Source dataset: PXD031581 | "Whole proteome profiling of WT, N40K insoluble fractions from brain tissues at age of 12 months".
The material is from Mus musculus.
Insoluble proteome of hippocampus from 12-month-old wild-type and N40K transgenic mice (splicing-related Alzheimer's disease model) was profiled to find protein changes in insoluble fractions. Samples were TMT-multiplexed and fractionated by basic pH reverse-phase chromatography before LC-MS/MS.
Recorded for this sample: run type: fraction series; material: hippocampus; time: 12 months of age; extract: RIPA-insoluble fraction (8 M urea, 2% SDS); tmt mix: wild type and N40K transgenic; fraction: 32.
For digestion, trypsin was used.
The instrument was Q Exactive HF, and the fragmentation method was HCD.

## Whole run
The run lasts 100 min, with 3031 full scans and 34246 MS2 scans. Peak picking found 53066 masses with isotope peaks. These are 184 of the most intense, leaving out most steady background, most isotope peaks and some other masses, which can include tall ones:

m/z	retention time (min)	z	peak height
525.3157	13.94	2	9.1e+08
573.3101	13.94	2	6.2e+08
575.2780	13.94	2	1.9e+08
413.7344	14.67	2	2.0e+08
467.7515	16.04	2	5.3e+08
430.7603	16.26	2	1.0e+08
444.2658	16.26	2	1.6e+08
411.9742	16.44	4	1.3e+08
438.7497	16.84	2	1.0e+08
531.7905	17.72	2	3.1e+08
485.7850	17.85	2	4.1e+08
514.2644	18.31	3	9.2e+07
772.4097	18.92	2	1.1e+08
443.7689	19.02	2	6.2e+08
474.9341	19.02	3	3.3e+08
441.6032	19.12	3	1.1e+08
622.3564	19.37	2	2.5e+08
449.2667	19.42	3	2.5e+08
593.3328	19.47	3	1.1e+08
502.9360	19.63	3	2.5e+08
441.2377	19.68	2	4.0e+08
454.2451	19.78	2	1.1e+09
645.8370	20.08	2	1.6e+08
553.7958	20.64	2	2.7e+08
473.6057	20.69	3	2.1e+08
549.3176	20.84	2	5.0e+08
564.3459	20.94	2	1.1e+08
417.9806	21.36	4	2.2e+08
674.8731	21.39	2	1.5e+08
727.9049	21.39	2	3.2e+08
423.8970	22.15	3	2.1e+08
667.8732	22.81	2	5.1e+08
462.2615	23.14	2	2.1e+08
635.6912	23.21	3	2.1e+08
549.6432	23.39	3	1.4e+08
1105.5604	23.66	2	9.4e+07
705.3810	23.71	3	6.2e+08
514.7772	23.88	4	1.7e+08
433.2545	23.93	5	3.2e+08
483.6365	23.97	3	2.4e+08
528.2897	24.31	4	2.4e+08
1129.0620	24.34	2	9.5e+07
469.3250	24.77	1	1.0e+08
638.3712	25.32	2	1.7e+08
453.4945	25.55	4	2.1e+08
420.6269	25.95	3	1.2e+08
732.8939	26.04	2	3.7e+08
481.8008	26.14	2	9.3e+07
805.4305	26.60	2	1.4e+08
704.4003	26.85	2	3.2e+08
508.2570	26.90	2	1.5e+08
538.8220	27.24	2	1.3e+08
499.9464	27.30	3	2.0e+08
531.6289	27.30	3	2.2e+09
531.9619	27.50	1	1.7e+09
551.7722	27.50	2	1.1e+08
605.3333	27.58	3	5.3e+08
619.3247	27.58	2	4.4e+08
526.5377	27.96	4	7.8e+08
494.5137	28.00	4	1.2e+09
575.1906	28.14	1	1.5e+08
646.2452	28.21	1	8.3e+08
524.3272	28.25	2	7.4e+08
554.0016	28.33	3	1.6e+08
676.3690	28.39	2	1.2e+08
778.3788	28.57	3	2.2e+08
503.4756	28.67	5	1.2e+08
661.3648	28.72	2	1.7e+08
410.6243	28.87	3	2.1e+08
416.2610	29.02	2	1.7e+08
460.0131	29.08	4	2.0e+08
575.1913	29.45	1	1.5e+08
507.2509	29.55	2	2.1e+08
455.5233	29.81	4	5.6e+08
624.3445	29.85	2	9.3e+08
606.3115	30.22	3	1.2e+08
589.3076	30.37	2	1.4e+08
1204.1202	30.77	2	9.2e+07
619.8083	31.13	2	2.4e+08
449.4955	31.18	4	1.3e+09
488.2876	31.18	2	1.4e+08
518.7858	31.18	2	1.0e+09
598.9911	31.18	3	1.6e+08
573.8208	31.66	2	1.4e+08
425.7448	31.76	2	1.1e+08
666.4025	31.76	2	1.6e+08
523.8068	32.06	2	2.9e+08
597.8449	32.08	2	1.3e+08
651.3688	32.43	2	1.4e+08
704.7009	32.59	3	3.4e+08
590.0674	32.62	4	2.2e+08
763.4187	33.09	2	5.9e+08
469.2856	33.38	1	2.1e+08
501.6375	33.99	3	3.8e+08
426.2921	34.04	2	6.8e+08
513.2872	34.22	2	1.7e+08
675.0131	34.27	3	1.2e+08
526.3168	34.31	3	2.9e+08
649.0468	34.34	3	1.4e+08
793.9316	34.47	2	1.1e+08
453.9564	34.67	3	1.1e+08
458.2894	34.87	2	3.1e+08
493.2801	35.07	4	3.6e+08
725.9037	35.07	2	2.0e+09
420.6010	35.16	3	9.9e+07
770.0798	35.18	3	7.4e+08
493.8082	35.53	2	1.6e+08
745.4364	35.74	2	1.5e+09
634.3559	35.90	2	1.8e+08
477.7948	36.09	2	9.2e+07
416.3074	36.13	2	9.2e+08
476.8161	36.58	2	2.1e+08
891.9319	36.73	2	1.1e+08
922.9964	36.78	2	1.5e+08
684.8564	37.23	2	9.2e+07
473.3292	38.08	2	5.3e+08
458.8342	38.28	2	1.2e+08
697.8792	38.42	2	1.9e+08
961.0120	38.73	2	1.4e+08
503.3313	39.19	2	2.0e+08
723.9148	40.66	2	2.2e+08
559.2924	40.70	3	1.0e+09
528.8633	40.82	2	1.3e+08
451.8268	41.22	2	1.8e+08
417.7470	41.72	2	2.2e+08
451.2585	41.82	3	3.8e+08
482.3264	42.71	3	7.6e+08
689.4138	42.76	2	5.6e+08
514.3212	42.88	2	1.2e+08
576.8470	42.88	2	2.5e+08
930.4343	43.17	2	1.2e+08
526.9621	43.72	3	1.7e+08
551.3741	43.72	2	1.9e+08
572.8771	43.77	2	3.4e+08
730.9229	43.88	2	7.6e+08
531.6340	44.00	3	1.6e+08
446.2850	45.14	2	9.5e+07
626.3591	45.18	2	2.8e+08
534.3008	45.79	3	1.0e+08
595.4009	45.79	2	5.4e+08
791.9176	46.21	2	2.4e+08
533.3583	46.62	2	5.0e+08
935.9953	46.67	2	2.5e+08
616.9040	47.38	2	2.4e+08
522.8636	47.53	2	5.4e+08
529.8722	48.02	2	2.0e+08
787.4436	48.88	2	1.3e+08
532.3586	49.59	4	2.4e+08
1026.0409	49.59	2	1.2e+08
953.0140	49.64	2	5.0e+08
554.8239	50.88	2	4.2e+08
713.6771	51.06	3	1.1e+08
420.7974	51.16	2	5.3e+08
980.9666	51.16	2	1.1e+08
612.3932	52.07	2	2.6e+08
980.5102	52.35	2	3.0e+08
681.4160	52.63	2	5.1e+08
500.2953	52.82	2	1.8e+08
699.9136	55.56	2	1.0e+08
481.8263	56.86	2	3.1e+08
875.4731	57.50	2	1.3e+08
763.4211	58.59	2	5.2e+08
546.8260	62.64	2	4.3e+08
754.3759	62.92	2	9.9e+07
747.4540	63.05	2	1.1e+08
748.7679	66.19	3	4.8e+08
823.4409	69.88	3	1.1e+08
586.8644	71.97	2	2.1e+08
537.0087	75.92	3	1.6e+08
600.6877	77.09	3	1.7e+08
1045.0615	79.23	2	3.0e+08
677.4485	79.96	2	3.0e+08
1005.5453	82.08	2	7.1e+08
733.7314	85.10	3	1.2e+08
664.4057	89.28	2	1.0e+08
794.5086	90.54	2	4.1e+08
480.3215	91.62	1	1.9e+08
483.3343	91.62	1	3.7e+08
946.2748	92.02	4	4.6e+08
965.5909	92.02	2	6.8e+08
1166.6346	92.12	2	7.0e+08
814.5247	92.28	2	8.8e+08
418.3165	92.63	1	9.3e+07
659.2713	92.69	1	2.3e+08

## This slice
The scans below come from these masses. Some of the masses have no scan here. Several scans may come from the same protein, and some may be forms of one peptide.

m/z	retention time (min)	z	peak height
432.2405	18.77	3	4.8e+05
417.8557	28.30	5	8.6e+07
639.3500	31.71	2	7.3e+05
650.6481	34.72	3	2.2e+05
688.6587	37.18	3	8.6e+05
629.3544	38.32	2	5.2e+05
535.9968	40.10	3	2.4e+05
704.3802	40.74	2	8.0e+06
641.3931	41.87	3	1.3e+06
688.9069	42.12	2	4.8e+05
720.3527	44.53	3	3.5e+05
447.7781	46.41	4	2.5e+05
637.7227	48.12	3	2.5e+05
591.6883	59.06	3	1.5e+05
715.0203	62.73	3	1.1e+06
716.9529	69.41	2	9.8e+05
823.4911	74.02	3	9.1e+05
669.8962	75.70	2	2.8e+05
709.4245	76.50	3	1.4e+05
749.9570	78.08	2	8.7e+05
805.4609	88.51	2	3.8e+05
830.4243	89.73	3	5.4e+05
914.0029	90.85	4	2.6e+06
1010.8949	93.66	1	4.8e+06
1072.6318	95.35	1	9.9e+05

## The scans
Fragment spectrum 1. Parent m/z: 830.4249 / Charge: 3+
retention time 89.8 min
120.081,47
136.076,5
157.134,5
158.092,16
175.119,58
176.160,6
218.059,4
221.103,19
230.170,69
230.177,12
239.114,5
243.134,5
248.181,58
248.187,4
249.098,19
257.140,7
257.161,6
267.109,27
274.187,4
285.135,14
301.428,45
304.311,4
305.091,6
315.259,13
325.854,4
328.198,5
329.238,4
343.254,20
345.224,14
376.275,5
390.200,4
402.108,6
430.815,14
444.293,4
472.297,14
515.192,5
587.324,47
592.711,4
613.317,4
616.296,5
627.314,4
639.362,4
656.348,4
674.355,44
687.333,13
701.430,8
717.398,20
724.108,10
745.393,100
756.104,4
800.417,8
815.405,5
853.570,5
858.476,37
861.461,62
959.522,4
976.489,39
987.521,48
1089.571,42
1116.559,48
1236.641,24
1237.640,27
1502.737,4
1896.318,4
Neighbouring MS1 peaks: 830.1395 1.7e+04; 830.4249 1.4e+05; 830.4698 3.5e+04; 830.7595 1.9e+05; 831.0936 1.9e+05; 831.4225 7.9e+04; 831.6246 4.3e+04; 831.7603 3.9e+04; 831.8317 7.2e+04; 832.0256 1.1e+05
Matches:
1. [+229.1629]-IEDSALEEHFLDC[+57.0215]GSIVAVR (near certain)
Protein: RNA-binding protein 34 (Rbm34, Q8C5L7)
Fragment assignments:
| m/z | ion |
|---|---|
| 745.393 | b5 |
| 230.170 | cleaved tag |
| 861.461 | y8 |
| 175.119 | y1 |
| 1116.559 | b8 |
| 987.521 | b7 |
| 120.081 | Imm-F |
| 587.324 | b3 |
| 674.355 | b4 |
| 1089.571 | y10 |
| 976.489 | y9 |
| 858.476 | b6 |
| 267.109 | EH internal |
| 1237.640 | y11 isotope |
| 1236.641 | y11 |
| 343.254 | b1 |
| 717.398 | a5 |
| 249.098 | EH-H2O internal |
| 158.092 | y1-NH3 |
| 285.135 | HF internal |
| 345.224 | y3 |
| 472.297 | b2 |
| 315.259 | a1 |
| 701.430 | y7 |
| 257.140 | HF-CO internal |
| 257.161 | y2-NH3 |
| 305.091 | C[+57.0215]GS internal |
| 239.114 | EH-CO internal |
| 328.198 | y3-NH3 |
| 243.134 | LE internal |
| 627.314 | b9²⁺ |
| 444.293 | y4 |
| 1502.737 | y13 |
| 959.522 | a7 |
| 656.348 | b4-H2O |
| 274.187 | y2 |
| 218.059 | C[+57.0215]G internal |

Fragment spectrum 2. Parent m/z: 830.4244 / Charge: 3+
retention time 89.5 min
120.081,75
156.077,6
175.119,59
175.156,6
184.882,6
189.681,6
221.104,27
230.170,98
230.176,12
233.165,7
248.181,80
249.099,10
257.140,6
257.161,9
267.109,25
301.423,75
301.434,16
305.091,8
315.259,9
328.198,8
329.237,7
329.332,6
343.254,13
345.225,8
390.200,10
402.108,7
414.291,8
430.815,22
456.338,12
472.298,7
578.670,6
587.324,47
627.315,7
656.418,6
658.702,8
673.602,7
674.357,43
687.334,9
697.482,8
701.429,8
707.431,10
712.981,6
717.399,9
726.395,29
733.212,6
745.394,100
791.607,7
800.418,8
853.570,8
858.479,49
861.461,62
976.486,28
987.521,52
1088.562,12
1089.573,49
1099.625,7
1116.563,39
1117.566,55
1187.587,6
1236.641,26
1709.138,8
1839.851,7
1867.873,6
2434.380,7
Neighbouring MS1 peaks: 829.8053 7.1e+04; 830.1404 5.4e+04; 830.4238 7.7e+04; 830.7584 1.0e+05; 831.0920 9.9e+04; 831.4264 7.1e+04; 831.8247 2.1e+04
The same precursor as scan 1 and at about the same time. Recurring here: that scan's b9²⁺, y1, y3, y7, y8, y9, y10 and y11.
Matches:
1. [+229.1629]-IEDSALEEHFLDC[+57.0215]GSIVAVR (near certain)
Protein: RNA-binding protein 34 (Rbm34, Q8C5L7)
Fragment assignments:
| m/z | ion |
|---|---|
| 745.394 | b5 |
| 230.170 | cleaved tag |
| 120.081 | Imm-F |
| 861.461 | y8 |
| 175.119 | y1 |
| 987.521 | b7 |
| 858.479 | b6 |
| 1089.573 | y10 |
| 587.324 | b3 |
| 674.357 | b4 |
| 1116.563 | b8 |
| 976.486 | y9 |
| 1236.641 | y11 |
| 267.109 | EH internal |
| 343.254 | b1 |
| 1088.562 | a8 |
| 249.099 | EH-H2O internal |
| 717.399 | a5 |
| 257.161 | y2-NH3 |
| 315.259 | a1 |
| 345.225 | y3 |
| 328.198 | y3-NH3 |
| 701.429 | y7 |
| 305.091 | C[+57.0215]GS internal |
| 472.298 | b2 |
| 627.315 | b9²⁺ |

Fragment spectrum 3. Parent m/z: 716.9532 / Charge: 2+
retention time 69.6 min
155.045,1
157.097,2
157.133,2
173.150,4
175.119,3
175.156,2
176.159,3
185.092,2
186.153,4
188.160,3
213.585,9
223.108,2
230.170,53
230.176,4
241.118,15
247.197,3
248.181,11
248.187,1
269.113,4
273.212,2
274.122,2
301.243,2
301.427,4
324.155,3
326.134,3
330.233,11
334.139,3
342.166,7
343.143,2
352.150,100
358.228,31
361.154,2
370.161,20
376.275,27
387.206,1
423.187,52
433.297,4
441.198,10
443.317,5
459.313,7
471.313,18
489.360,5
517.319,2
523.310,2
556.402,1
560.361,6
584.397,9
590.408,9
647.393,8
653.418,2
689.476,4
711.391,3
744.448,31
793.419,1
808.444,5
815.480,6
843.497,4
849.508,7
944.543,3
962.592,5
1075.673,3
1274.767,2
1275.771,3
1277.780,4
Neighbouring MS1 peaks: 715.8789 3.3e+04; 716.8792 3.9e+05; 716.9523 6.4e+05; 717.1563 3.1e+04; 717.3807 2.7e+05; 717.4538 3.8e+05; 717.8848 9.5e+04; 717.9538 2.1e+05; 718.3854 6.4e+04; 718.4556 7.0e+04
Matches:
1. [+229.1629]-QIIC[+57.0215]VTLK[+229.1629] (near certain)
Protein: Parkin coregulated gene protein homolog (Pacrg, Q9DAK2)
Fragment assignments:
| m/z | ion |
|---|---|
| 230.170 | cleaved tag |
| 358.228 | b1 |
| 376.275 | y1 |
| 471.313 | b2 |
| 330.233 | a1 |
| 590.408 | y3 |
| 584.397 | b3 |
| 849.508 | y5 |
| 443.317 | a2 |
| 489.360 | y2 |
| 962.592 | y6 |
| 843.497 | b5 |
| 689.476 | y4 |
| 944.543 | b6 |
| 1075.673 | y7 |
| 343.143 | C[+57.0215]VT-H2O internal |
| 361.154 | C[+57.0215]VT internal |
| 556.402 | a3 |
| 387.206 | IIC[+57.0215] internal |

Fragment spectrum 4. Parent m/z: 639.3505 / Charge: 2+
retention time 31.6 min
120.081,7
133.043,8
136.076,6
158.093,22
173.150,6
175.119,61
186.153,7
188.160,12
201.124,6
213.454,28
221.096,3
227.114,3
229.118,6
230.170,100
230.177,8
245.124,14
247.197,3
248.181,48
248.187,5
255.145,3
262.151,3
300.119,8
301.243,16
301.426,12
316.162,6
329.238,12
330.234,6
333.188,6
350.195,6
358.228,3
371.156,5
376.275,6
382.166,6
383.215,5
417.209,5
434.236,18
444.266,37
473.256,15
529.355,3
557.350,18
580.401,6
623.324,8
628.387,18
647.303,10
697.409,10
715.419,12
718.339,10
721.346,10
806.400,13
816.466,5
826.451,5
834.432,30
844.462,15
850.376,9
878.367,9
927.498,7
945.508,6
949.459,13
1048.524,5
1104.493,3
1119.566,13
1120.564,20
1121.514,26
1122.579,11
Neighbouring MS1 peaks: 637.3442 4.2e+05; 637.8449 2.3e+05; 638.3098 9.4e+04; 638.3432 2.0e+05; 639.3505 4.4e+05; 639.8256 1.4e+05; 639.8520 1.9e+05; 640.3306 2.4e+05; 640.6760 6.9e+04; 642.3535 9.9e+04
Matches:
1. [+229.1629]-VDLASETASR (near certain)
Protein: RNA-binding protein 34 (Rbm34, Q8C5L7)
Fragment assignments:
| m/z | ion |
|---|---|
| 230.170 | cleaved tag |
| 175.119 | y1 |
| 444.266 | b2 |
| 834.432 | y8 |
| 158.093 | y1-NH3 |
| 628.387 | b4 |
| 434.236 | y4 |
| 557.350 | b3 |
| 301.243 | a1 |
| 844.462 | b6 |
| 245.124 | y2-NH3 |
| 949.459 | y9 |
| 715.419 | b5 |
| 329.238 | b1 |
| 697.409 | b5-H2O |
| 721.346 | y7 |
| 927.498 | b7-H2O |
| 316.162 | y3-NH3 |
| 333.188 | y3 |
| 945.508 | b7 |
| 229.118 | DL internal |
| 201.124 | DL-CO internal |
| 826.451 | b6-H2O |
| 417.209 | y4-NH3 |
| 816.466 | a6 |
| 262.151 | y2 |
| 529.355 | a3 |

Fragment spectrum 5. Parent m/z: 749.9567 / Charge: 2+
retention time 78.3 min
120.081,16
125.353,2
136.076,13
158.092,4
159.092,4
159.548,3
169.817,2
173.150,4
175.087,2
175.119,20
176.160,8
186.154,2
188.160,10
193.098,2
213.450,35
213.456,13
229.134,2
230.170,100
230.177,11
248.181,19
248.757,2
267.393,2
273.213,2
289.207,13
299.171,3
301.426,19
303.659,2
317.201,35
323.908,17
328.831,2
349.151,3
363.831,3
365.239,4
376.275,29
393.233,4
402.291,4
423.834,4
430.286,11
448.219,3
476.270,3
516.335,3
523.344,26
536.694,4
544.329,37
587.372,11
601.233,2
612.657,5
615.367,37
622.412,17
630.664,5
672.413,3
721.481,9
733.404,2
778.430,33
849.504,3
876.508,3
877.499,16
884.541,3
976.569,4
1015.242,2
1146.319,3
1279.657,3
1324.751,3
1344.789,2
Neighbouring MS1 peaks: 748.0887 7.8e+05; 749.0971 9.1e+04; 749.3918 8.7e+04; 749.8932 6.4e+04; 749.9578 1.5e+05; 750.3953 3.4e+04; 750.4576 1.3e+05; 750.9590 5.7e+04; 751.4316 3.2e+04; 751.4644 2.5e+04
Matches:
1. [+229.1629]-SINAYVVFK[+229.1629] (near certain)
Protein: RNA-binding protein 34 (Rbm34, Q8C5L7)
Fragment assignments:
| m/z | ion |
|---|---|
| 230.170 | cleaved tag |
| 544.329 | b3 |
| 615.367 | b4 |
| 317.201 | b1 |
| 778.430 | b5 |
| 376.275 | y1 |
| 523.344 | y2 |
| 622.412 | y3 |
| 877.499 | b6 |
| 120.081 | Imm-F |
| 289.207 | a1 |
| 136.076 | Imm-Y |
| 430.286 | b2 |
| 587.372 | a4 |
| 721.481 | y4 |
| 976.569 | b7 |
| 402.291 | a2 |
| 516.335 | a3 |
| 448.219 | NAYV internal |
| 299.171 | INA internal |
| 849.504 | a6 |
| 349.151 | NAY internal |
| 884.541 | y5 |

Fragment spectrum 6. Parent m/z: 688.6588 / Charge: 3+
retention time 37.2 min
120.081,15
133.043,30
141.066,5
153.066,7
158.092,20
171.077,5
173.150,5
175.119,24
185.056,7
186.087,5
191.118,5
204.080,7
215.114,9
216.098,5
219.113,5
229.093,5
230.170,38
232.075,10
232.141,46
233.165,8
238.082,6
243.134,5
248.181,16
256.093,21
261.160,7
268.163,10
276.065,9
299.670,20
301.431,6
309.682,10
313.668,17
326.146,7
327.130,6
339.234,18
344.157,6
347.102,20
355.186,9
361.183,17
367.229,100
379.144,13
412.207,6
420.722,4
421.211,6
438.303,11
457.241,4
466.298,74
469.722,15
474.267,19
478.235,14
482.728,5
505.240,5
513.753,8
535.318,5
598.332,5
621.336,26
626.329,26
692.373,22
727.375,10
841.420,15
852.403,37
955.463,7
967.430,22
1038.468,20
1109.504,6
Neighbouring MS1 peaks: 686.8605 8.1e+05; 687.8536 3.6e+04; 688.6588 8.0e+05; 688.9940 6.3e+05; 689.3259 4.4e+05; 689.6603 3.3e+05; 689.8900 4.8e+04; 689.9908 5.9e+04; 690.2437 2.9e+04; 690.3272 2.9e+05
Matches:
1. [+229.1629]-HVC[+57.0215]TNNAADC[+57.0215]AFLEGR (near certain)
Protein: Plexin-A1 (Plxna1, P70206)
Fragment assignments:
| m/z | ion |
|---|---|
| 367.229 | b1 |
| 466.298 | b2 |
| 232.141 | y2 |
| 230.170 | cleaved tag |
| 852.403 | y7 |
| 133.043 | Imm-C(cam) |
| 621.336 | y5 |
| 626.329 | b3 |
| 175.119 | y1 |
| 692.373 | y6 |
| 967.430 | y8 |
| 1038.468 | y9 |
| 158.092 | y1-NH3 |
| 347.102 | ADC[+57.0215] internal |
| 474.267 | y4 |
| 339.234 | a1 |
| 313.668 | b3²⁺ |
| 361.183 | y3 |
| 120.081 | Imm-F |
| 469.722 | b6-NH3²⁺ |
| 841.420 | b5 |
| 478.235 | b6²⁺ |
| 379.144 | C[+57.0215]AF internal |
| 438.303 | a2 |
| 727.375 | b4 |
| 232.075 | C[+57.0215]A internal |
| 215.114 | y2-NH3 |
| 276.065 | DC[+57.0215] internal |
| 355.186 | b4-H2O²⁺ |
| 233.165 | FL-CO internal |
| 513.753 | b7²⁺ |
| 261.160 | FL internal |
| 204.080 | C[+57.0215]A-CO internal |
| 955.463 | b6 |
| 344.157 | y3-NH3 |
| 421.211 | b5²⁺ |
| 1109.504 | y10 |
| 412.207 | b5-H2O²⁺ |
| 219.113 | AF internal |
| 598.332 | a3 |
| 186.087 | NA internal |
| 229.093 | NN internal |
| 243.134 | LE internal |
| 191.118 | AF-CO internal |
| 505.240 | b7-NH3²⁺ |
| 216.098 | TN internal |
| 457.241 | y4-NH3 |

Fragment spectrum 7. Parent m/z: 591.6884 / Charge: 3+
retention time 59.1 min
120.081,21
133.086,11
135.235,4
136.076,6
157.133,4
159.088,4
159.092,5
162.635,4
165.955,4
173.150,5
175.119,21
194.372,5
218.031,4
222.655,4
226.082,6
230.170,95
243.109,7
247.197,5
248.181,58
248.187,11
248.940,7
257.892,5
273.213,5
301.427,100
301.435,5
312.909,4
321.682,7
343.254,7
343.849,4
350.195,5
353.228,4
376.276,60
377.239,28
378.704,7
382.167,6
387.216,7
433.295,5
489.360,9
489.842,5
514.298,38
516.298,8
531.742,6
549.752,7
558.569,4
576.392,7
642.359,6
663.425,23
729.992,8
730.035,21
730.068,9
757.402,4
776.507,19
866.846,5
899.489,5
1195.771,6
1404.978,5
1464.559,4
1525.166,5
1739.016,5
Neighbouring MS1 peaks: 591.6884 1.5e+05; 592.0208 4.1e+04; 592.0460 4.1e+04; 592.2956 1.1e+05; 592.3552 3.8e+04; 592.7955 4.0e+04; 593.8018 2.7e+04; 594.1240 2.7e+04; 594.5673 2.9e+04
Matches:
1. [+229.1629]-FHQNQLLSSLK[+229.1629] (near certain)
Protein: mRNA decay activator protein ZFP36L1 (Zfp36l1, P23950)
Fragment assignments:
| m/z | ion |
|---|---|
| 230.170 | cleaved tag |
| 376.276 | y1 |
| 514.298 | b2 |
| 377.239 | b1 |
| 663.425 | y4 |
| 120.081 | Imm-F |
| 776.507 | y5 |
| 489.360 | y2 |
| 378.704 | b4²⁺ |
| 576.392 | y3 |
| 321.682 | b3²⁺ |
| 642.359 | b3 |

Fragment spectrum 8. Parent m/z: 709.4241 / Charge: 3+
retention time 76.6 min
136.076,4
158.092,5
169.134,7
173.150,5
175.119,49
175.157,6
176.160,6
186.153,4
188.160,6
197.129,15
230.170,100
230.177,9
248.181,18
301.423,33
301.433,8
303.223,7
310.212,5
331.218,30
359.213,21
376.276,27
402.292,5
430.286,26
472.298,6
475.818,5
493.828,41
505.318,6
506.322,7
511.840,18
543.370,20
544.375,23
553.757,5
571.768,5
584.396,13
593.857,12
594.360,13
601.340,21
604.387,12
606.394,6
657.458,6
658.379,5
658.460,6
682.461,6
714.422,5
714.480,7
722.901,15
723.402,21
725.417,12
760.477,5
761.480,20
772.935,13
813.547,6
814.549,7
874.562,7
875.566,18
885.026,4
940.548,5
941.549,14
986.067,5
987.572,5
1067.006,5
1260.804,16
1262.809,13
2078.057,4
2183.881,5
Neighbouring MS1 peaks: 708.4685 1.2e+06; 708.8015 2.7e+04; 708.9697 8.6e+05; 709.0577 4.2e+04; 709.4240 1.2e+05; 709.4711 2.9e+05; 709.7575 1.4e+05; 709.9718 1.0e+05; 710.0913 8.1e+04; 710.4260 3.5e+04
Matches:
1. [+229.1629]-ELELK[+229.1629]DEEVPVIVR (near certain)
Protein: Centrosomal protein of 152 kDa (Cep152, A2AUM9)
Fragment assignments:
| m/z | ion |
|---|---|
| 230.170 | cleaved tag |
| 175.119 | y1 |
| 331.218 | a1 |
| 359.213 | b1 |
| 723.402 | b8²⁺ isotope |
| 601.340 | b3 |
| 722.901 | b8²⁺ |
| 594.360 | b6²⁺ isotope |
| 593.857 | b6²⁺ |
| 682.461 | y6 |
| 472.298 | b2 |
| 310.212 | PVI internal |
| 714.422 | b4 |
| 158.092 | y1-NH3 |
| 658.379 | b7²⁺ |
| 940.548 | y8 |

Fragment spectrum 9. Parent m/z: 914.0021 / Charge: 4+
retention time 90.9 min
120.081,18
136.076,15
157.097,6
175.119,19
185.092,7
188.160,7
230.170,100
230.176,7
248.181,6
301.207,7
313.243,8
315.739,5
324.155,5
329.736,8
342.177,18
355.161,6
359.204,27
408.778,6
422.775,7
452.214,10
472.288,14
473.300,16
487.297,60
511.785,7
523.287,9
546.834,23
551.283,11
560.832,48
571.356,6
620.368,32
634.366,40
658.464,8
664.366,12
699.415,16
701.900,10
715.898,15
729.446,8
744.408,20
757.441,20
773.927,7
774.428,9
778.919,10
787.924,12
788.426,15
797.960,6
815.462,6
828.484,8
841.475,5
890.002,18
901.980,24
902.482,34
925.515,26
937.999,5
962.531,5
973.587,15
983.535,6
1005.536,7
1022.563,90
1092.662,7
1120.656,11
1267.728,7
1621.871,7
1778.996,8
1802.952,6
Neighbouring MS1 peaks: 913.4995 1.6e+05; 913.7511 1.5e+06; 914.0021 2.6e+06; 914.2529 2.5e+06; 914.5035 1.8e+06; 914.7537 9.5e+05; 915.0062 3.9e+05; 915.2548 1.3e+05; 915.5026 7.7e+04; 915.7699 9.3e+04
Matches:
1. [+229.1629]-AK[+229.1629]WEFFYGSLDAPSSGAK[+229.1629]PPEQVLPSR via the M+1 peak (near certain)
Protein: PH and SEC7 domain-containing protein 1 (Psd, Q5DTT2)
Fragment assignments:
| m/z | ion |
|---|---|
| 230.170 | cleaved tag |
| 1022.563 | y9 |
| 487.297 | b4²⁺ |
| 560.832 | b5²⁺ |
| 634.366 | b6²⁺ |
| 902.482 | b11²⁺ isotope |
| 359.204 | y3 |
| 925.515 | y8 |
| 901.980 | b11²⁺ |
| 744.408 | b8²⁺ |
| 757.441 | PSSGAK[+229.1629] internal |
| 175.119 | y1 |
| 342.177 | y3-NH3 |
| 120.081 | Imm-F |
| 890.002 | y15²⁺ |
| 699.415 | y6 |
| 136.076 | Imm-Y |
| 715.898 | b7²⁺ |
| 973.587 | b4 |
| 788.426 | b9²⁺ isotope |
| 472.288 | y4 |
| 787.924 | b9²⁺ |
| 664.366 | PPEQVL internal |
| 551.283 | PPEQV internal |
| 1120.656 | b5 |
| 452.214 | PPEQ internal |
| 778.919 | b9-H2O²⁺ |
| 658.464 | b2 |
| 329.736 | b2²⁺ |
| 1778.996 | y15 |
| 422.775 | b3²⁺ |
| 301.207 | b1 |
| 1005.536 | y9-NH3 |
| 1267.728 | b6 |
| 1092.662 | a5 |
| 511.785 | y9²⁺ |
| 185.092 | PS internal |
| 355.161 | PEQ internal |
| 157.097 | PS-CO internal |
| 797.960 | y13²⁺ |
| 1802.952 | b11 |
| 571.356 | y5 |
| 324.155 | PPE internal |
| 841.475 | y14²⁺ |

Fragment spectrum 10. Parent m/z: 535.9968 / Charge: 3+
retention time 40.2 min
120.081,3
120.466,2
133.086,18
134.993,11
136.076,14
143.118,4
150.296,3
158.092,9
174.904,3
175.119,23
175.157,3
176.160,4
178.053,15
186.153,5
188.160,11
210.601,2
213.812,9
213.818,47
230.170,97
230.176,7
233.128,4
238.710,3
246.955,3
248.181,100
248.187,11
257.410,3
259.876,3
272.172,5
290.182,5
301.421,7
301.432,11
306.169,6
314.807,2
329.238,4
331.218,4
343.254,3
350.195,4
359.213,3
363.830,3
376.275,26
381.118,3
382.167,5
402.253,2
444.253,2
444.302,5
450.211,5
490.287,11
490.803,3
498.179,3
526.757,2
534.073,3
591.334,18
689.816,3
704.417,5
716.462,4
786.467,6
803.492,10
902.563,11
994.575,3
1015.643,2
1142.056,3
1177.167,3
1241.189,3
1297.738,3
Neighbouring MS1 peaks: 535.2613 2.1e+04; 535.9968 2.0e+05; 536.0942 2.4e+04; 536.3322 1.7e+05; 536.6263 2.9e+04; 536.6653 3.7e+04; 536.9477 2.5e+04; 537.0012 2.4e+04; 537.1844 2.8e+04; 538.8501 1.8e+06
Matches:
1. [+229.1629]-PYTIVSSK[+229.1629]PR (near certain)
Protein: NADH dehydrogenase [ubiquinone] 1 beta subcomplex subunit 6 (Ndufb6, Q3UIU2)
Fragment assignments:
| m/z | ion |
|---|---|
| 230.170 | cleaved tag |
| 175.119 | y1 |
| 591.334 | b3 |
| 136.076 | Imm-Y |
| 902.563 | y6 |
| 490.287 | b2 |
| 803.492 | b5 |
| 158.092 | y1-NH3 |
| 786.467 | y5-NH3 |
| 704.417 | b4 |
| 272.172 | y2 |
| 716.462 | y4 |
| 1015.643 | y7 |
| 402.253 | y5²⁺ |

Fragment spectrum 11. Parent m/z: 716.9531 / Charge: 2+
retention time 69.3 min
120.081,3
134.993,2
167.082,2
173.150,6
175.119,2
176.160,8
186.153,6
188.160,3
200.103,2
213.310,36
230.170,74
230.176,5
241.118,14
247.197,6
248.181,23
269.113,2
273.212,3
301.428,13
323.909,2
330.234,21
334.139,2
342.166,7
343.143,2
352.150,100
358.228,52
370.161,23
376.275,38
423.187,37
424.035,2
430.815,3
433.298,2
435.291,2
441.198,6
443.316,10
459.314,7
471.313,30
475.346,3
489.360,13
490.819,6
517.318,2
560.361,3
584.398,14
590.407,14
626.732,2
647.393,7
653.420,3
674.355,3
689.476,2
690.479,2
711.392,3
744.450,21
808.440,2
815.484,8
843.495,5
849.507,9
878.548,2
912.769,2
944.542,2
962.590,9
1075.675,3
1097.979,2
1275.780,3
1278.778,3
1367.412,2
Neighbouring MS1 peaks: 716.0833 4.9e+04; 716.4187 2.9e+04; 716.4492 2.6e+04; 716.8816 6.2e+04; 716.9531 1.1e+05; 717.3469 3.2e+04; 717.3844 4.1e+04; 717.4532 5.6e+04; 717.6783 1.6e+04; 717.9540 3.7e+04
The same precursor as scan 3 and at about the same time. Recurring here: that scan's b6, y1, y2, y3, y4, y5, y6 and y7.
Matches:
1. [+229.1629]-QIIC[+57.0215]VTLK[+229.1629] (near certain)
Protein: Parkin coregulated gene protein homolog (Pacrg, Q9DAK2)
Fragment assignments:
| m/z | ion |
|---|---|
| 230.170 | cleaved tag |
| 358.228 | b1 |
| 376.275 | y1 |
| 471.313 | b2 |
| 330.234 | a1 |
| 590.407 | y3 |
| 584.398 | b3 |
| 489.360 | y2 |
| 443.316 | a2 |
| 962.590 | y6 |
| 849.507 | y5 |
| 843.495 | b5 |
| 1075.675 | y7 |
| 944.542 | b6 |
| 689.476 | y4 |

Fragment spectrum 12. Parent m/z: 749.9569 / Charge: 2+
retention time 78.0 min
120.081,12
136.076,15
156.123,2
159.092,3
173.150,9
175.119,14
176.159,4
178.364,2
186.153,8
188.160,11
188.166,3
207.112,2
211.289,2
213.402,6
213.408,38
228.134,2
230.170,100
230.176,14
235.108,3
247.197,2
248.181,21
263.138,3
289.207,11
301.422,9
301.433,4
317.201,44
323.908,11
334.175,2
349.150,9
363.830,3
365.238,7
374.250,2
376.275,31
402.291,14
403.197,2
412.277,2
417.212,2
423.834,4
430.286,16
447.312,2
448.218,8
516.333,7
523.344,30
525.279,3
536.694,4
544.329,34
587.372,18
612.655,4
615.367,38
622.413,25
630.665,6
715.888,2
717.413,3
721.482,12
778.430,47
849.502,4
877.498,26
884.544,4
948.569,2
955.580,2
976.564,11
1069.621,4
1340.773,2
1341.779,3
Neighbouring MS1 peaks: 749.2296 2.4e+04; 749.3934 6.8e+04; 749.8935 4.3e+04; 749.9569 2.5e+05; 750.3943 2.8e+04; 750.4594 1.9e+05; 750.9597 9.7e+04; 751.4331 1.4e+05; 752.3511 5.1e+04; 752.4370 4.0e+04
The same precursor as scan 5 and at about the same time. Recurring here: scan 5's b5, b6, b7, y1, y2, y3, y4 and y5.
Matches:
1. [+229.1629]-SINAYVVFK[+229.1629] (near certain)
Protein: RNA-binding protein 34 (Rbm34, Q8C5L7)
Fragment assignments:
| m/z | ion |
|---|---|
| 230.170 | cleaved tag |
| 778.430 | b5 |
| 317.201 | b1 |
| 615.367 | b4 |
| 544.329 | b3 |
| 376.275 | y1 |
| 523.344 | y2 |
| 877.498 | b6 |
| 622.413 | y3 |
| 587.372 | a4 |
| 430.286 | b2 |
| 136.076 | Imm-Y |
| 402.291 | a2 |
| 120.081 | Imm-F |
| 721.482 | y4 |
| 289.207 | a1 |
| 976.564 | b7 |
| 349.150 | NAY internal |
| 448.218 | NAYV internal |
| 516.333 | a3 |
| 1069.621 | y7 |
| 884.544 | y5 |
| 849.502 | a6 |
| 235.108 | AY internal |
| 263.138 | YV internal |
| 948.569 | a7 |
| 228.134 | IN internal |
| 955.580 | y6 |
| 207.112 | AY-CO internal |
| 334.175 | AYV internal |
| 412.277 | b2-H2O |

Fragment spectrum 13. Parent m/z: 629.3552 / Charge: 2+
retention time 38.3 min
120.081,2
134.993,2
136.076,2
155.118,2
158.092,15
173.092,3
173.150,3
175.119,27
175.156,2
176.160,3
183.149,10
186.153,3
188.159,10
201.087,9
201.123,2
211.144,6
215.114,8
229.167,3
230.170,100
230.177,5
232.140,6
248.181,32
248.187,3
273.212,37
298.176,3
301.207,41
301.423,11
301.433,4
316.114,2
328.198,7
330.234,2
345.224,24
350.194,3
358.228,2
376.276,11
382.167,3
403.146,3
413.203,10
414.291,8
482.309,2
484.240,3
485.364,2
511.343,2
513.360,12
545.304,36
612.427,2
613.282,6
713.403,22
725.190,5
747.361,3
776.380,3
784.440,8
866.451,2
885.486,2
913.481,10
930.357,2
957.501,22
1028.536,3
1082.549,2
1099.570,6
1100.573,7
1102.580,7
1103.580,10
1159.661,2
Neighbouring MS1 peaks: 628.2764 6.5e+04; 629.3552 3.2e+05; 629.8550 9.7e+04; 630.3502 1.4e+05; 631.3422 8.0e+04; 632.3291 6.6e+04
Matches:
1. [+229.1629]-APLSDAELGR (near certain)
Protein: Proline rich 36 (Prr36, E9PV26)
Fragment assignments:
| m/z | ion |
|---|---|
| 230.170 | cleaved tag |
| 301.207 | b1 |
| 273.212 | a1 |
| 545.304 | y5 |
| 175.119 | y1 |
| 345.224 | y3 |
| 713.403 | b5 |
| 957.501 | y9 |
| 158.092 | y1-NH3 |
| 183.149 | PL-CO internal |
| 913.481 | b7 |
| 413.203 | PLSD internal |
| 201.087 | AE internal |
| 784.440 | b6 |
| 215.114 | y2-NH3 |
| 328.198 | y3-NH3 |
| 613.282 | PLSDAE internal |
| 232.140 | y2 |
| 211.144 | PL internal |
| 747.361 | y7 |
| 484.240 | PLSDA internal |
| 298.176 | PLS internal |
| 403.146 | SDAE internal |
| 173.092 | AE-CO internal |
| 885.486 | a7 |
| 511.343 | b3 |
| 316.114 | DAE internal |
| 201.123 | LS internal |

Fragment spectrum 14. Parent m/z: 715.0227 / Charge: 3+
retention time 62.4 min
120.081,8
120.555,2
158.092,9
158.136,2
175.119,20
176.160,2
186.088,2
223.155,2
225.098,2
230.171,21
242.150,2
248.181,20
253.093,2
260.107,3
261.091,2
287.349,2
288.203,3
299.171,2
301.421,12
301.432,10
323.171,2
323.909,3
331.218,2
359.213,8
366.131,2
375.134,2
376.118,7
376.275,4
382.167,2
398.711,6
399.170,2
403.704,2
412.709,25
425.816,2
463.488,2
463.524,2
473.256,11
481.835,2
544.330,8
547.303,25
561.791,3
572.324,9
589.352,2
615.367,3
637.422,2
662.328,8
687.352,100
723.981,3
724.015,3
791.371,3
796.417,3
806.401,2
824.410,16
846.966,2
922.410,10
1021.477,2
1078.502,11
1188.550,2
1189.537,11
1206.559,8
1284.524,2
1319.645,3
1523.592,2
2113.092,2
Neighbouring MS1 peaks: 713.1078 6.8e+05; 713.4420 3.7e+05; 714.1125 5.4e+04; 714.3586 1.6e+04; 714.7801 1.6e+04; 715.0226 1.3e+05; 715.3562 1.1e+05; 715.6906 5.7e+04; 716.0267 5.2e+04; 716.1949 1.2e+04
Matches:
1. [+229.1629]-ENVDHIQGVMEDMQLR (near certain)
Protein: SEC14 domain and spectrin repeat-containing protein 1 (Sestd1, Q80UK0)
Fragment assignments:
| m/z | ion |
|---|---|
| 687.352 | b4 |
| 547.303 | y4 |
| 412.709 | b5²⁺ |
| 230.171 | cleaved tag |
| 175.119 | y1 |
| 824.410 | b5 |
| 473.256 | b2 |
| 1189.537 | y10-NH3 |
| 1078.502 | y9 |
| 922.410 | y7 |
| 572.324 | b3 |
| 158.092 | y1-NH3 |
| 359.213 | b1 |
| 662.328 | y5 |
| 1206.559 | y10 |
| 544.330 | a3 |
| 376.118 | MED internal |
| 260.107 | MQ internal |
| 791.371 | y6 |
| 796.417 | a5 |
| 288.203 | y2 |
| 1319.645 | y11 |
| 561.791 | b8²⁺ |
| 331.218 | a1 |
| 806.401 | b5-H2O |
| 261.091 | ME internal |
| 186.088 | QG internal |
| 299.171 | IQG internal |
| 403.704 | b5-H2O²⁺ |
| 375.134 | DMQ internal |
| 225.098 | DH-CO internal |
| 253.093 | DH internal |
| 1021.477 | y8 |
| 1188.550 | y10-H2O |
| 242.150 | IQ internal |

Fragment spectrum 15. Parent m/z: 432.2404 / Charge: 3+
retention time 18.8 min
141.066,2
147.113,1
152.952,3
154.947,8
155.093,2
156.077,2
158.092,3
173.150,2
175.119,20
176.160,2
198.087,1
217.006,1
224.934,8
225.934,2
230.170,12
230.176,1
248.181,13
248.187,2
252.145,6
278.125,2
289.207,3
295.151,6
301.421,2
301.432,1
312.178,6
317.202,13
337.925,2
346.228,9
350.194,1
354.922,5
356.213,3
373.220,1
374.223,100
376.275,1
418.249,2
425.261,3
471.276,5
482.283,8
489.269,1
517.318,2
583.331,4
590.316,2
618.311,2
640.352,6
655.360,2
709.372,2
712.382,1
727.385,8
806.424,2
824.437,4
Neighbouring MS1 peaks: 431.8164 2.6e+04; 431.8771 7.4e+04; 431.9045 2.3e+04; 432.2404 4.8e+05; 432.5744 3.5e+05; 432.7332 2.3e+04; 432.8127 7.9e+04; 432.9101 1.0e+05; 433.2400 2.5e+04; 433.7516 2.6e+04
Matches:
1. [+229.1629]-SGPPSGTGLHR (near certain)
Protein: Phosphatidylethanolamine-binding protein 1 (Pebp1, P70296)
Fragment assignments:
| m/z | ion |
|---|---|
| 374.223 | b2 |
| 175.119 | y1 |
| 317.202 | b1 |
| 230.170 | cleaved tag |
| 346.228 | a2 |
| 482.283 | y4 |
| 727.385 | y7 |
| 640.352 | y6 |
| 295.151 | y2-NH3 |
| 312.178 | y2 |
| 471.276 | b3 |
| 824.437 | y8 |
| 583.331 | y5 |
| 158.092 | y1-NH3 |
| 289.207 | a1 |
| 425.261 | y3 |
| 356.213 | b2-H2O |
| 806.424 | y8-H2O |
| 709.372 | y7-H2O |
| 655.360 | b5 |
| 712.382 | b6 |

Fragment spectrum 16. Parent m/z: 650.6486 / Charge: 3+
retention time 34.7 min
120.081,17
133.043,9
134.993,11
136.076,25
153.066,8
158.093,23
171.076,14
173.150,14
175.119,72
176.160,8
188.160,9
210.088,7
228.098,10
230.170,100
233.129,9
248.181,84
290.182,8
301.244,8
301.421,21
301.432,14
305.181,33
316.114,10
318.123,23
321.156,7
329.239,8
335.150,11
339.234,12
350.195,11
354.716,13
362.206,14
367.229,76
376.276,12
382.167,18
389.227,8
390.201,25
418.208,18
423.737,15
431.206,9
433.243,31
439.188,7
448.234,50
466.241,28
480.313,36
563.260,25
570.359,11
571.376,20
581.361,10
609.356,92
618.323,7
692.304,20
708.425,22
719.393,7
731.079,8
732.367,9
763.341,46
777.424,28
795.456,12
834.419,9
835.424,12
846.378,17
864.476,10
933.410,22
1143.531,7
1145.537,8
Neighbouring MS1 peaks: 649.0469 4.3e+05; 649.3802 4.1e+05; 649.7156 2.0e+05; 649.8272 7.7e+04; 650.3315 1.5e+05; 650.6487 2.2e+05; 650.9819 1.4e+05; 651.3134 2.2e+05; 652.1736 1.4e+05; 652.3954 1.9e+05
Matches:
1. [+229.1629]-HLEVSSASM[+15.9949]AEDLC[+57.0215]R (near certain)
Protein: GRIP1-associated protein 1 (Gripap1, Q8VD04)
Fragment assignments:
| m/z | ion |
|---|---|
| 230.170 | cleaved tag |
| 609.356 | b3 |
| 367.229 | b1 |
| 175.119 | y1 |
| 448.234 | y3 |
| 763.341 | y6 |
| 480.313 | b2 |
| 305.181 | b3²⁺ |
| 563.260 | y4 |
| 318.123 | y2-NH3 |
| 158.093 | y1-NH3 |
| 708.425 | b4 |
| 933.410 | y8-CH4SO |
| 692.304 | y5 |
| 846.378 | y7-CH4SO |
| 354.716 | b4²⁺ |
| 795.456 | b5 |
| 339.234 | a1 |
| 335.150 | y2 |
| 581.361 | a3 |
| 864.476 | b6-H2O |
| 316.114 | AED internal |
| 431.206 | y3-NH3 |
| 133.043 | Imm-C(cam) |
| 389.227 | b5-H2O²⁺ |

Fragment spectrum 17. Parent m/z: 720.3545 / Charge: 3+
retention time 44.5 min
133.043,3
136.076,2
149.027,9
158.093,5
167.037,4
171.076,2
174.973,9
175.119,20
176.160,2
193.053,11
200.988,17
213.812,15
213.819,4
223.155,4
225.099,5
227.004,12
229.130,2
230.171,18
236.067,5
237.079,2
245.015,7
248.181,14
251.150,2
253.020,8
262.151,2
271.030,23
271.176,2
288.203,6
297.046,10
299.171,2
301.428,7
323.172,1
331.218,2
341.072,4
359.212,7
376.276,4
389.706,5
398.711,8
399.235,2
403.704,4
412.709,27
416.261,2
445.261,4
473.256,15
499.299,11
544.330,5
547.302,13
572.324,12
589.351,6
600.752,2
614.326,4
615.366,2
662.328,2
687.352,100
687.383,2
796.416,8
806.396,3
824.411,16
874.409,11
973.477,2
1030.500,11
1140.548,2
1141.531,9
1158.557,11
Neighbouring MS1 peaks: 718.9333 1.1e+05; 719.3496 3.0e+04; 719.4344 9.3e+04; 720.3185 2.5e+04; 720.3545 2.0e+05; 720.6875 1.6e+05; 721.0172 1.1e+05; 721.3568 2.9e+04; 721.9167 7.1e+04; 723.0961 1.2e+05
Relative to scan 14, this peptide measures about 16.00 Da heavier. Shared peaks include scan 14's b3, b4, b5, b5²⁺, y1, y2, y4 and y5.
Matches:
1. [+229.1629]-ENVDHIQGVM[+15.9949]EDMQLR (near certain)
Protein: SEC14 domain and spectrin repeat-containing protein 1 (Sestd1, Q80UK0)
Fragment assignments:
| m/z | ion |
|---|---|
| 687.352 | b4 |
| 412.709 | b5²⁺ |
| 175.119 | y1 |
| 230.171 | cleaved tag |
| 824.411 | b5 |
| 473.256 | b2 |
| 547.302 | y4 |
| 572.324 | b3 |
| 1030.500 | y9-CH4SO |
| 1158.557 | y10-CH4SO |
| 874.409 | y7-CH4SO |
| 796.416 | a5 |
| 359.212 | b1 |
| 288.203 | y2 |
| 544.330 | a3 |
| 158.093 | y1-NH3 |
| 223.155 | HI-CO internal |
| 445.261 | a2 |
| 403.704 | b5-H2O²⁺ |
| 806.396 | b5-H2O |
| 416.261 | y3 |
| 331.218 | a1 |
| 662.328 | y5 |
| 271.176 | y2-NH3 |
| 399.235 | y3-NH3 |
| 299.171 | IQG internal |
| 251.150 | HI internal |
| 973.477 | y8-CH4SO |

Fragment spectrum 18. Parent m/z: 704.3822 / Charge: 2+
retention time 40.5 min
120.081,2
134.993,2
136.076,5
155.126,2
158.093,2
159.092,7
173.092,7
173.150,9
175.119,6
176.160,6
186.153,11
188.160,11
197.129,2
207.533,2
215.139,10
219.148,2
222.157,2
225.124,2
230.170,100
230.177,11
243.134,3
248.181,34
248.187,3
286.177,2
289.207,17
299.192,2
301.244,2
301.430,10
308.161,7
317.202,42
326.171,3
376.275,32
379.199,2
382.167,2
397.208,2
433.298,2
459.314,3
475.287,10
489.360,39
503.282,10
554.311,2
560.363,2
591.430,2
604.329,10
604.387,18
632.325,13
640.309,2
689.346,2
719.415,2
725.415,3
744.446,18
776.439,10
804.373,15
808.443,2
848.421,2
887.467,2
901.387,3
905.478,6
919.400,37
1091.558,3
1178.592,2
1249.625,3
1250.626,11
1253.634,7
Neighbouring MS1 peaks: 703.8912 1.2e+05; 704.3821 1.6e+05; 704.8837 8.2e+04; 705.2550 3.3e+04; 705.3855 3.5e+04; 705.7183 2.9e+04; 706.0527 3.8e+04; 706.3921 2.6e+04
Matches:
1. [+229.1629]-SWEGDDIK[+229.1629] (near certain)
Protein: Rho guanine nucleotide exchange factor 7 (Arhgef7, Q9ES28)
Fragment assignments:
| m/z | ion |
|---|---|
| 230.170 | cleaved tag |
| 317.202 | b1 |
| 489.360 | y2 |
| 919.400 | b6 |
| 376.275 | y1 |
| 604.387 | y3 |
| 289.207 | a1 |
| 804.373 | b5 |
| 632.325 | b3 |
| 503.282 | b2 |
| 475.287 | a2 |
| 776.439 | y5 |
| 604.329 | a3 |
| 159.092 | Imm-W |
| 905.478 | y6 |
| 1091.558 | y7 |
| 901.387 | b6-H2O |
| 719.415 | y4 |
| 689.346 | b4 |
| 887.467 | y6-H2O |

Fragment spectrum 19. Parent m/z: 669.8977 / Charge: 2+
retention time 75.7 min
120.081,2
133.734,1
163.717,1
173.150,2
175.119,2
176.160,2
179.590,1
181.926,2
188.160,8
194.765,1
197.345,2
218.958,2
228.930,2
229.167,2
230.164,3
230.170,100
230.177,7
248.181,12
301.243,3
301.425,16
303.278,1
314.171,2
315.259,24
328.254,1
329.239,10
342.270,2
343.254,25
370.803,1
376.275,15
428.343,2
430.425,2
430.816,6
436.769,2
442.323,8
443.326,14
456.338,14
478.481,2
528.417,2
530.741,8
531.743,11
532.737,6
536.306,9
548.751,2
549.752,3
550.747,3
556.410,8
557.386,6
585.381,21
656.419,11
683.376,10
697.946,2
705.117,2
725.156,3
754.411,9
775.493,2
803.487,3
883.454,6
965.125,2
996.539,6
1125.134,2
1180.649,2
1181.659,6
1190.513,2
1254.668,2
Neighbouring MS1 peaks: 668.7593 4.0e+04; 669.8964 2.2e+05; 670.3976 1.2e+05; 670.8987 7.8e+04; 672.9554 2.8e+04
Matches:
1. [+229.1629]-ILEAFC[+57.0215]K[+229.1629] (near certain)
Protein: Plexin-D1 (Plxnd1, Q3UH93)
Fragment assignments:
| m/z | ion |
|---|---|
| 230.170 | cleaved tag |
| 343.254 | b1 |
| 315.259 | a1 |
| 585.381 | b3 |
| 376.275 | y1 |
| 456.338 | b2 |
| 656.419 | b4 |
| 683.376 | y3 |
| 536.306 | y2 |
| 754.411 | y4 |
| 883.454 | y5 |
| 996.539 | y6 |
| 557.386 | a3 |
| 803.487 | b5 |
| 428.343 | a2 |
| 314.171 | LEA internal |
| 120.081 | Imm-F |
| 775.493 | a5 |

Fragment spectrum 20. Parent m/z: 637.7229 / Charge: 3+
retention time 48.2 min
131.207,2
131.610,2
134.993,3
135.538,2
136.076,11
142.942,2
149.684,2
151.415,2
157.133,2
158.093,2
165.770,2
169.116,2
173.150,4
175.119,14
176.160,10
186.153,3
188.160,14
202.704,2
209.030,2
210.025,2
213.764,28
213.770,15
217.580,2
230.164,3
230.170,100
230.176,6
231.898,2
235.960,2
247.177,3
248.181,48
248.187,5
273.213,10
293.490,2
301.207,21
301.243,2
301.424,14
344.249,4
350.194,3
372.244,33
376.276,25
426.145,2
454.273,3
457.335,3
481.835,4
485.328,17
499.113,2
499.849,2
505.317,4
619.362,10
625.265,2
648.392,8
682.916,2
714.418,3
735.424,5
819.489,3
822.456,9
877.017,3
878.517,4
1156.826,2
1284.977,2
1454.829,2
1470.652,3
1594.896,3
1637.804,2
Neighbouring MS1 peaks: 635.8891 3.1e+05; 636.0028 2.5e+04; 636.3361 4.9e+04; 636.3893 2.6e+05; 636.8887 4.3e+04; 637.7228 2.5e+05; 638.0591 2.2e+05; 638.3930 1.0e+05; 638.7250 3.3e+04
Matches:
1. [+229.1629]-AALYSSIK[+229.1629]NEK[+229.1629] (near certain)
Protein: a variant or close relative of PH and SEC7 domain-containing protein 1 (Psd, Q5DTT2)
Fragment assignments:
| m/z | ion |
|---|---|
| 230.170 | cleaved tag |
| 372.244 | b2 |
| 376.276 | y1 |
| 301.207 | b1 |
| 485.328 | b3 |
| 136.076 | Imm-Y |
| 273.213 | a1 |
| 619.362 | y3 |
| 822.456 | b6 |
| 648.392 | b4 |
| 735.424 | b5 |
| 344.249 | a2 |
| 505.317 | y2 |
| 457.335 | a3 |

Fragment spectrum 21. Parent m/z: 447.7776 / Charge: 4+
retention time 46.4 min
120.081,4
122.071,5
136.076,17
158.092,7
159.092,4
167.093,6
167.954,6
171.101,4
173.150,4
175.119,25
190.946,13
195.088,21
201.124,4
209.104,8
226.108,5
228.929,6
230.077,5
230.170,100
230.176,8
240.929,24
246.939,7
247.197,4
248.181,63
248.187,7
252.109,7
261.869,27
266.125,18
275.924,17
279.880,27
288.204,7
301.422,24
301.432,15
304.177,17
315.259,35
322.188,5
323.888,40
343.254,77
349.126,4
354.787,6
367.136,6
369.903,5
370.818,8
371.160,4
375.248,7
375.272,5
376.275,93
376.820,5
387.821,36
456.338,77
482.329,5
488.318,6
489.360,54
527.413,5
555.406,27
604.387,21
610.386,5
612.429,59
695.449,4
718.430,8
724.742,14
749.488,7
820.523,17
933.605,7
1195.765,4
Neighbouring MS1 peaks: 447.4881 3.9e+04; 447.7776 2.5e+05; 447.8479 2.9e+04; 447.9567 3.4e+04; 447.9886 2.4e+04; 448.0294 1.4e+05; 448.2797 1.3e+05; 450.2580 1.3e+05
Matches:
1. [+229.1629]-ILVGHALHNDLK[+229.1629] (near certain)
Protein: RNA exonuclease 4 (Rexo4, Q6PAQ4)
Fragment assignments:
| m/z | ion |
|---|---|
| 230.170 | cleaved tag |
| 376.275 | y1 |
| 456.338 | b2 |
| 343.254 | b1 |
| 612.429 | b4 |
| 489.360 | y2 |
| 315.259 | a1 |
| 555.406 | b3 |
| 604.387 | y3 |
| 195.088 | GH internal |
| 266.125 | GHA internal |
| 820.523 | b6 |
| 718.430 | y4 |
| 209.104 | HA internal |
| 252.109 | HN internal |
| 933.605 | b7 |
| 375.248 | b5²⁺ |
| 749.488 | b5 |
| 367.136 | HND internal |
| 167.093 | GH-CO internal |
| 322.188 | HAL internal |
| 527.413 | a3 |
| 230.077 | ND internal |

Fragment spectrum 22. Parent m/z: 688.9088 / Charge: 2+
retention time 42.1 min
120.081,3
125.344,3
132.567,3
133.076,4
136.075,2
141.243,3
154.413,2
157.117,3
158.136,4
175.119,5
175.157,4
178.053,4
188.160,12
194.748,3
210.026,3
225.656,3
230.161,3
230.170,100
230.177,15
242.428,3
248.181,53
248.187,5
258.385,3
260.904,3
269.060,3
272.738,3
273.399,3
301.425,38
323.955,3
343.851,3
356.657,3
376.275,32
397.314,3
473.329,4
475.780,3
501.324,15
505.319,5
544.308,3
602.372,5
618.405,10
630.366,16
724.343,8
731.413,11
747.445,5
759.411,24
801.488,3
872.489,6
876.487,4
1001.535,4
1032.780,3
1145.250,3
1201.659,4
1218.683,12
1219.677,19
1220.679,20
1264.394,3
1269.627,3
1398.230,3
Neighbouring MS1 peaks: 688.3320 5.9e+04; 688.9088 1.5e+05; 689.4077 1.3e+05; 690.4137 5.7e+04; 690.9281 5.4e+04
Matches:
1. [+229.1629]-GLTEEIEK[+229.1629] (long shot)
2. [+229.1629]-GLTEEEIK[+229.1629] (long shot)
Fragment assignments (best match):
| m/z | ion |
|---|---|
| 230.170 | cleaved tag |
| 376.275 | y1 |
| 759.411 | b5 |
| 630.366 | b4 |
| 501.324 | b3 |
| 731.413 | a5 |
| 618.405 | y3 |
| 872.489 | b6 |
| 747.445 | y4 |
| 602.372 | a4 |
| 505.319 | y2 |
| 1001.535 | b7 |
| 876.487 | y5 |
| 473.329 | a3 |

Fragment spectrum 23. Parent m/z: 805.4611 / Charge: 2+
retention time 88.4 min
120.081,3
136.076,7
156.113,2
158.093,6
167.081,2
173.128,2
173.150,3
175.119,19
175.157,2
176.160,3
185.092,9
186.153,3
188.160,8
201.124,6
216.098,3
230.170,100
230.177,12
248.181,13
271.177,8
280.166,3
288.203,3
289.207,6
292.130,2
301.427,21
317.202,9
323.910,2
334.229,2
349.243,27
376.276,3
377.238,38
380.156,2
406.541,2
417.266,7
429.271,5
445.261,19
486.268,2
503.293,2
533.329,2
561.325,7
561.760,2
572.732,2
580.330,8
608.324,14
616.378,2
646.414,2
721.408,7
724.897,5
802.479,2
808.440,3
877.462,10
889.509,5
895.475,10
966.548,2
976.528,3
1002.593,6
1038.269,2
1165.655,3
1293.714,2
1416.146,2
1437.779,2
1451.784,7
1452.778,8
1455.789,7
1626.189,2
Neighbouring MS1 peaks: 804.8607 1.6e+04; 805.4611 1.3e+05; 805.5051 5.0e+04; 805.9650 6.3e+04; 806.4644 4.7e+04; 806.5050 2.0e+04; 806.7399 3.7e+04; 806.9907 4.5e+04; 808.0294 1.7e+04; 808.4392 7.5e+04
Matches:
1. [+229.1629]-SQYLSSVLSQIR (near certain)
Protein: Kelch repeat and BTB domain-containing protein 2 (Kbtbd2, G3X9X1)
Fragment assignments:
| m/z | ion |
|---|---|
| 230.170 | cleaved tag |
| 175.119 | y1 |
| 445.261 | b2 |
| 608.324 | b3 |
| 895.475 | b6 |
| 877.462 | b6-H2O |
| 317.202 | b1 |
| 271.177 | y2-NH3 |
| 580.330 | a3 |
| 417.266 | a2 |
| 136.076 | Imm-Y |
| 721.408 | b4 |
| 1002.593 | y9 |
| 289.207 | a1 |
| 158.093 | y1-NH3 |
| 889.509 | y8 |
| 1165.655 | y10 |
| 288.203 | y2 |
| 976.528 | b7-H2O |
| 808.440 | b5 |
| 1293.714 | y11 |
| 802.479 | y7 |
| 486.268 | y4-NH3 |
| 616.378 | y5 |
| 503.293 | y4 |

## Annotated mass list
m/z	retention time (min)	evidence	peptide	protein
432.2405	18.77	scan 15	[+229.1629]-SGPPSGTGLHR	Pebp1
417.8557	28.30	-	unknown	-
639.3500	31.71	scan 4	[+229.1629]-VDLASETASR	Rbm34
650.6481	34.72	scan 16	[+229.1629]-HLEVSSASM[+15.9949]AEDLC[+57.0215]R	Gripap1
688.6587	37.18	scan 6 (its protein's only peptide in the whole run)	[+229.1629]-HVC[+57.0215]TNNAADC[+57.0215]AFLEGR	Plxna1 (rests on one peptide)
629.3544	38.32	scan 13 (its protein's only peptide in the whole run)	[+229.1629]-APLSDAELGR	Prr36 (rests on one peptide)
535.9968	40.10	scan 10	[+229.1629]-PYTIVSSK[+229.1629]PR	Ndufb6
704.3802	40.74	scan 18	[+229.1629]-SWEGDDIK[+229.1629]	Arhgef7
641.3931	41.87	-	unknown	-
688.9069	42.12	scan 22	[+229.1629]-GLTEEIEK[+229.1629] (only a guess)	-
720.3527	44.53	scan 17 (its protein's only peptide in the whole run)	[+229.1629]-ENVDHIQGVM[+15.9949]EDMQLR	Sestd1 (rests on one peptide)
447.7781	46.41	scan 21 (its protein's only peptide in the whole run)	[+229.1629]-ILVGHALHNDLK[+229.1629]	Rexo4 (rests on one peptide)
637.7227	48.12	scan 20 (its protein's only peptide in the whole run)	[+229.1629]-AALYSSIK[+229.1629]NEK[+229.1629]	a variant or close relative of Psd (rests on one peptide)
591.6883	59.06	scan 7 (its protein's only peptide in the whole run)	[+229.1629]-FHQNQLLSSLK[+229.1629]	Zfp36l1 (rests on one peptide)
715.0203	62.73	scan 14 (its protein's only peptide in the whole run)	[+229.1629]-ENVDHIQGVMEDMQLR	Sestd1 (rests on one peptide)
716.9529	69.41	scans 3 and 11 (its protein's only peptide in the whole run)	[+229.1629]-QIIC[+57.0215]VTLK[+229.1629]	Pacrg (rests on one peptide)
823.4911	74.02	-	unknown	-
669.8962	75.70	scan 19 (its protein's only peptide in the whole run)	[+229.1629]-ILEAFC[+57.0215]K[+229.1629]	Plxnd1 (rests on one peptide)
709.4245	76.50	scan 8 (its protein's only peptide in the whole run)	[+229.1629]-ELELK[+229.1629]DEEVPVIVR	Cep152 (rests on one peptide)
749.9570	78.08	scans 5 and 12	[+229.1629]-SINAYVVFK[+229.1629]	Rbm34
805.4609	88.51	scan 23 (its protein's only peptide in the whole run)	[+229.1629]-SQYLSSVLSQIR	Kbtbd2 (rests on one peptide)
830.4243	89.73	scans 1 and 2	[+229.1629]-IEDSALEEHFLDC[+57.0215]GSIVAVR	Rbm34
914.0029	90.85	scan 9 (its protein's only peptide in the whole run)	[+229.1629]-AK[+229.1629]WEFFYGSLDAPSSGAK[+229.1629]PPEQVLPSR via the M+1 peak	Psd (rests on one peptide)
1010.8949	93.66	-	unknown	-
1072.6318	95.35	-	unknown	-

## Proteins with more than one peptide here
- Scans 1, 2, 4, 5 and 12: 3 peptides of RNA-binding protein 34 (Rbm34, Q8C5L7). These scans cover residues 247-255, 279-288 and 302-321 of its 442 residues.
- Scans 9 and 20: 2 peptides of PH and SEC7 domain-containing protein 1 (Psd, Q5DTT2) or of its close relatives.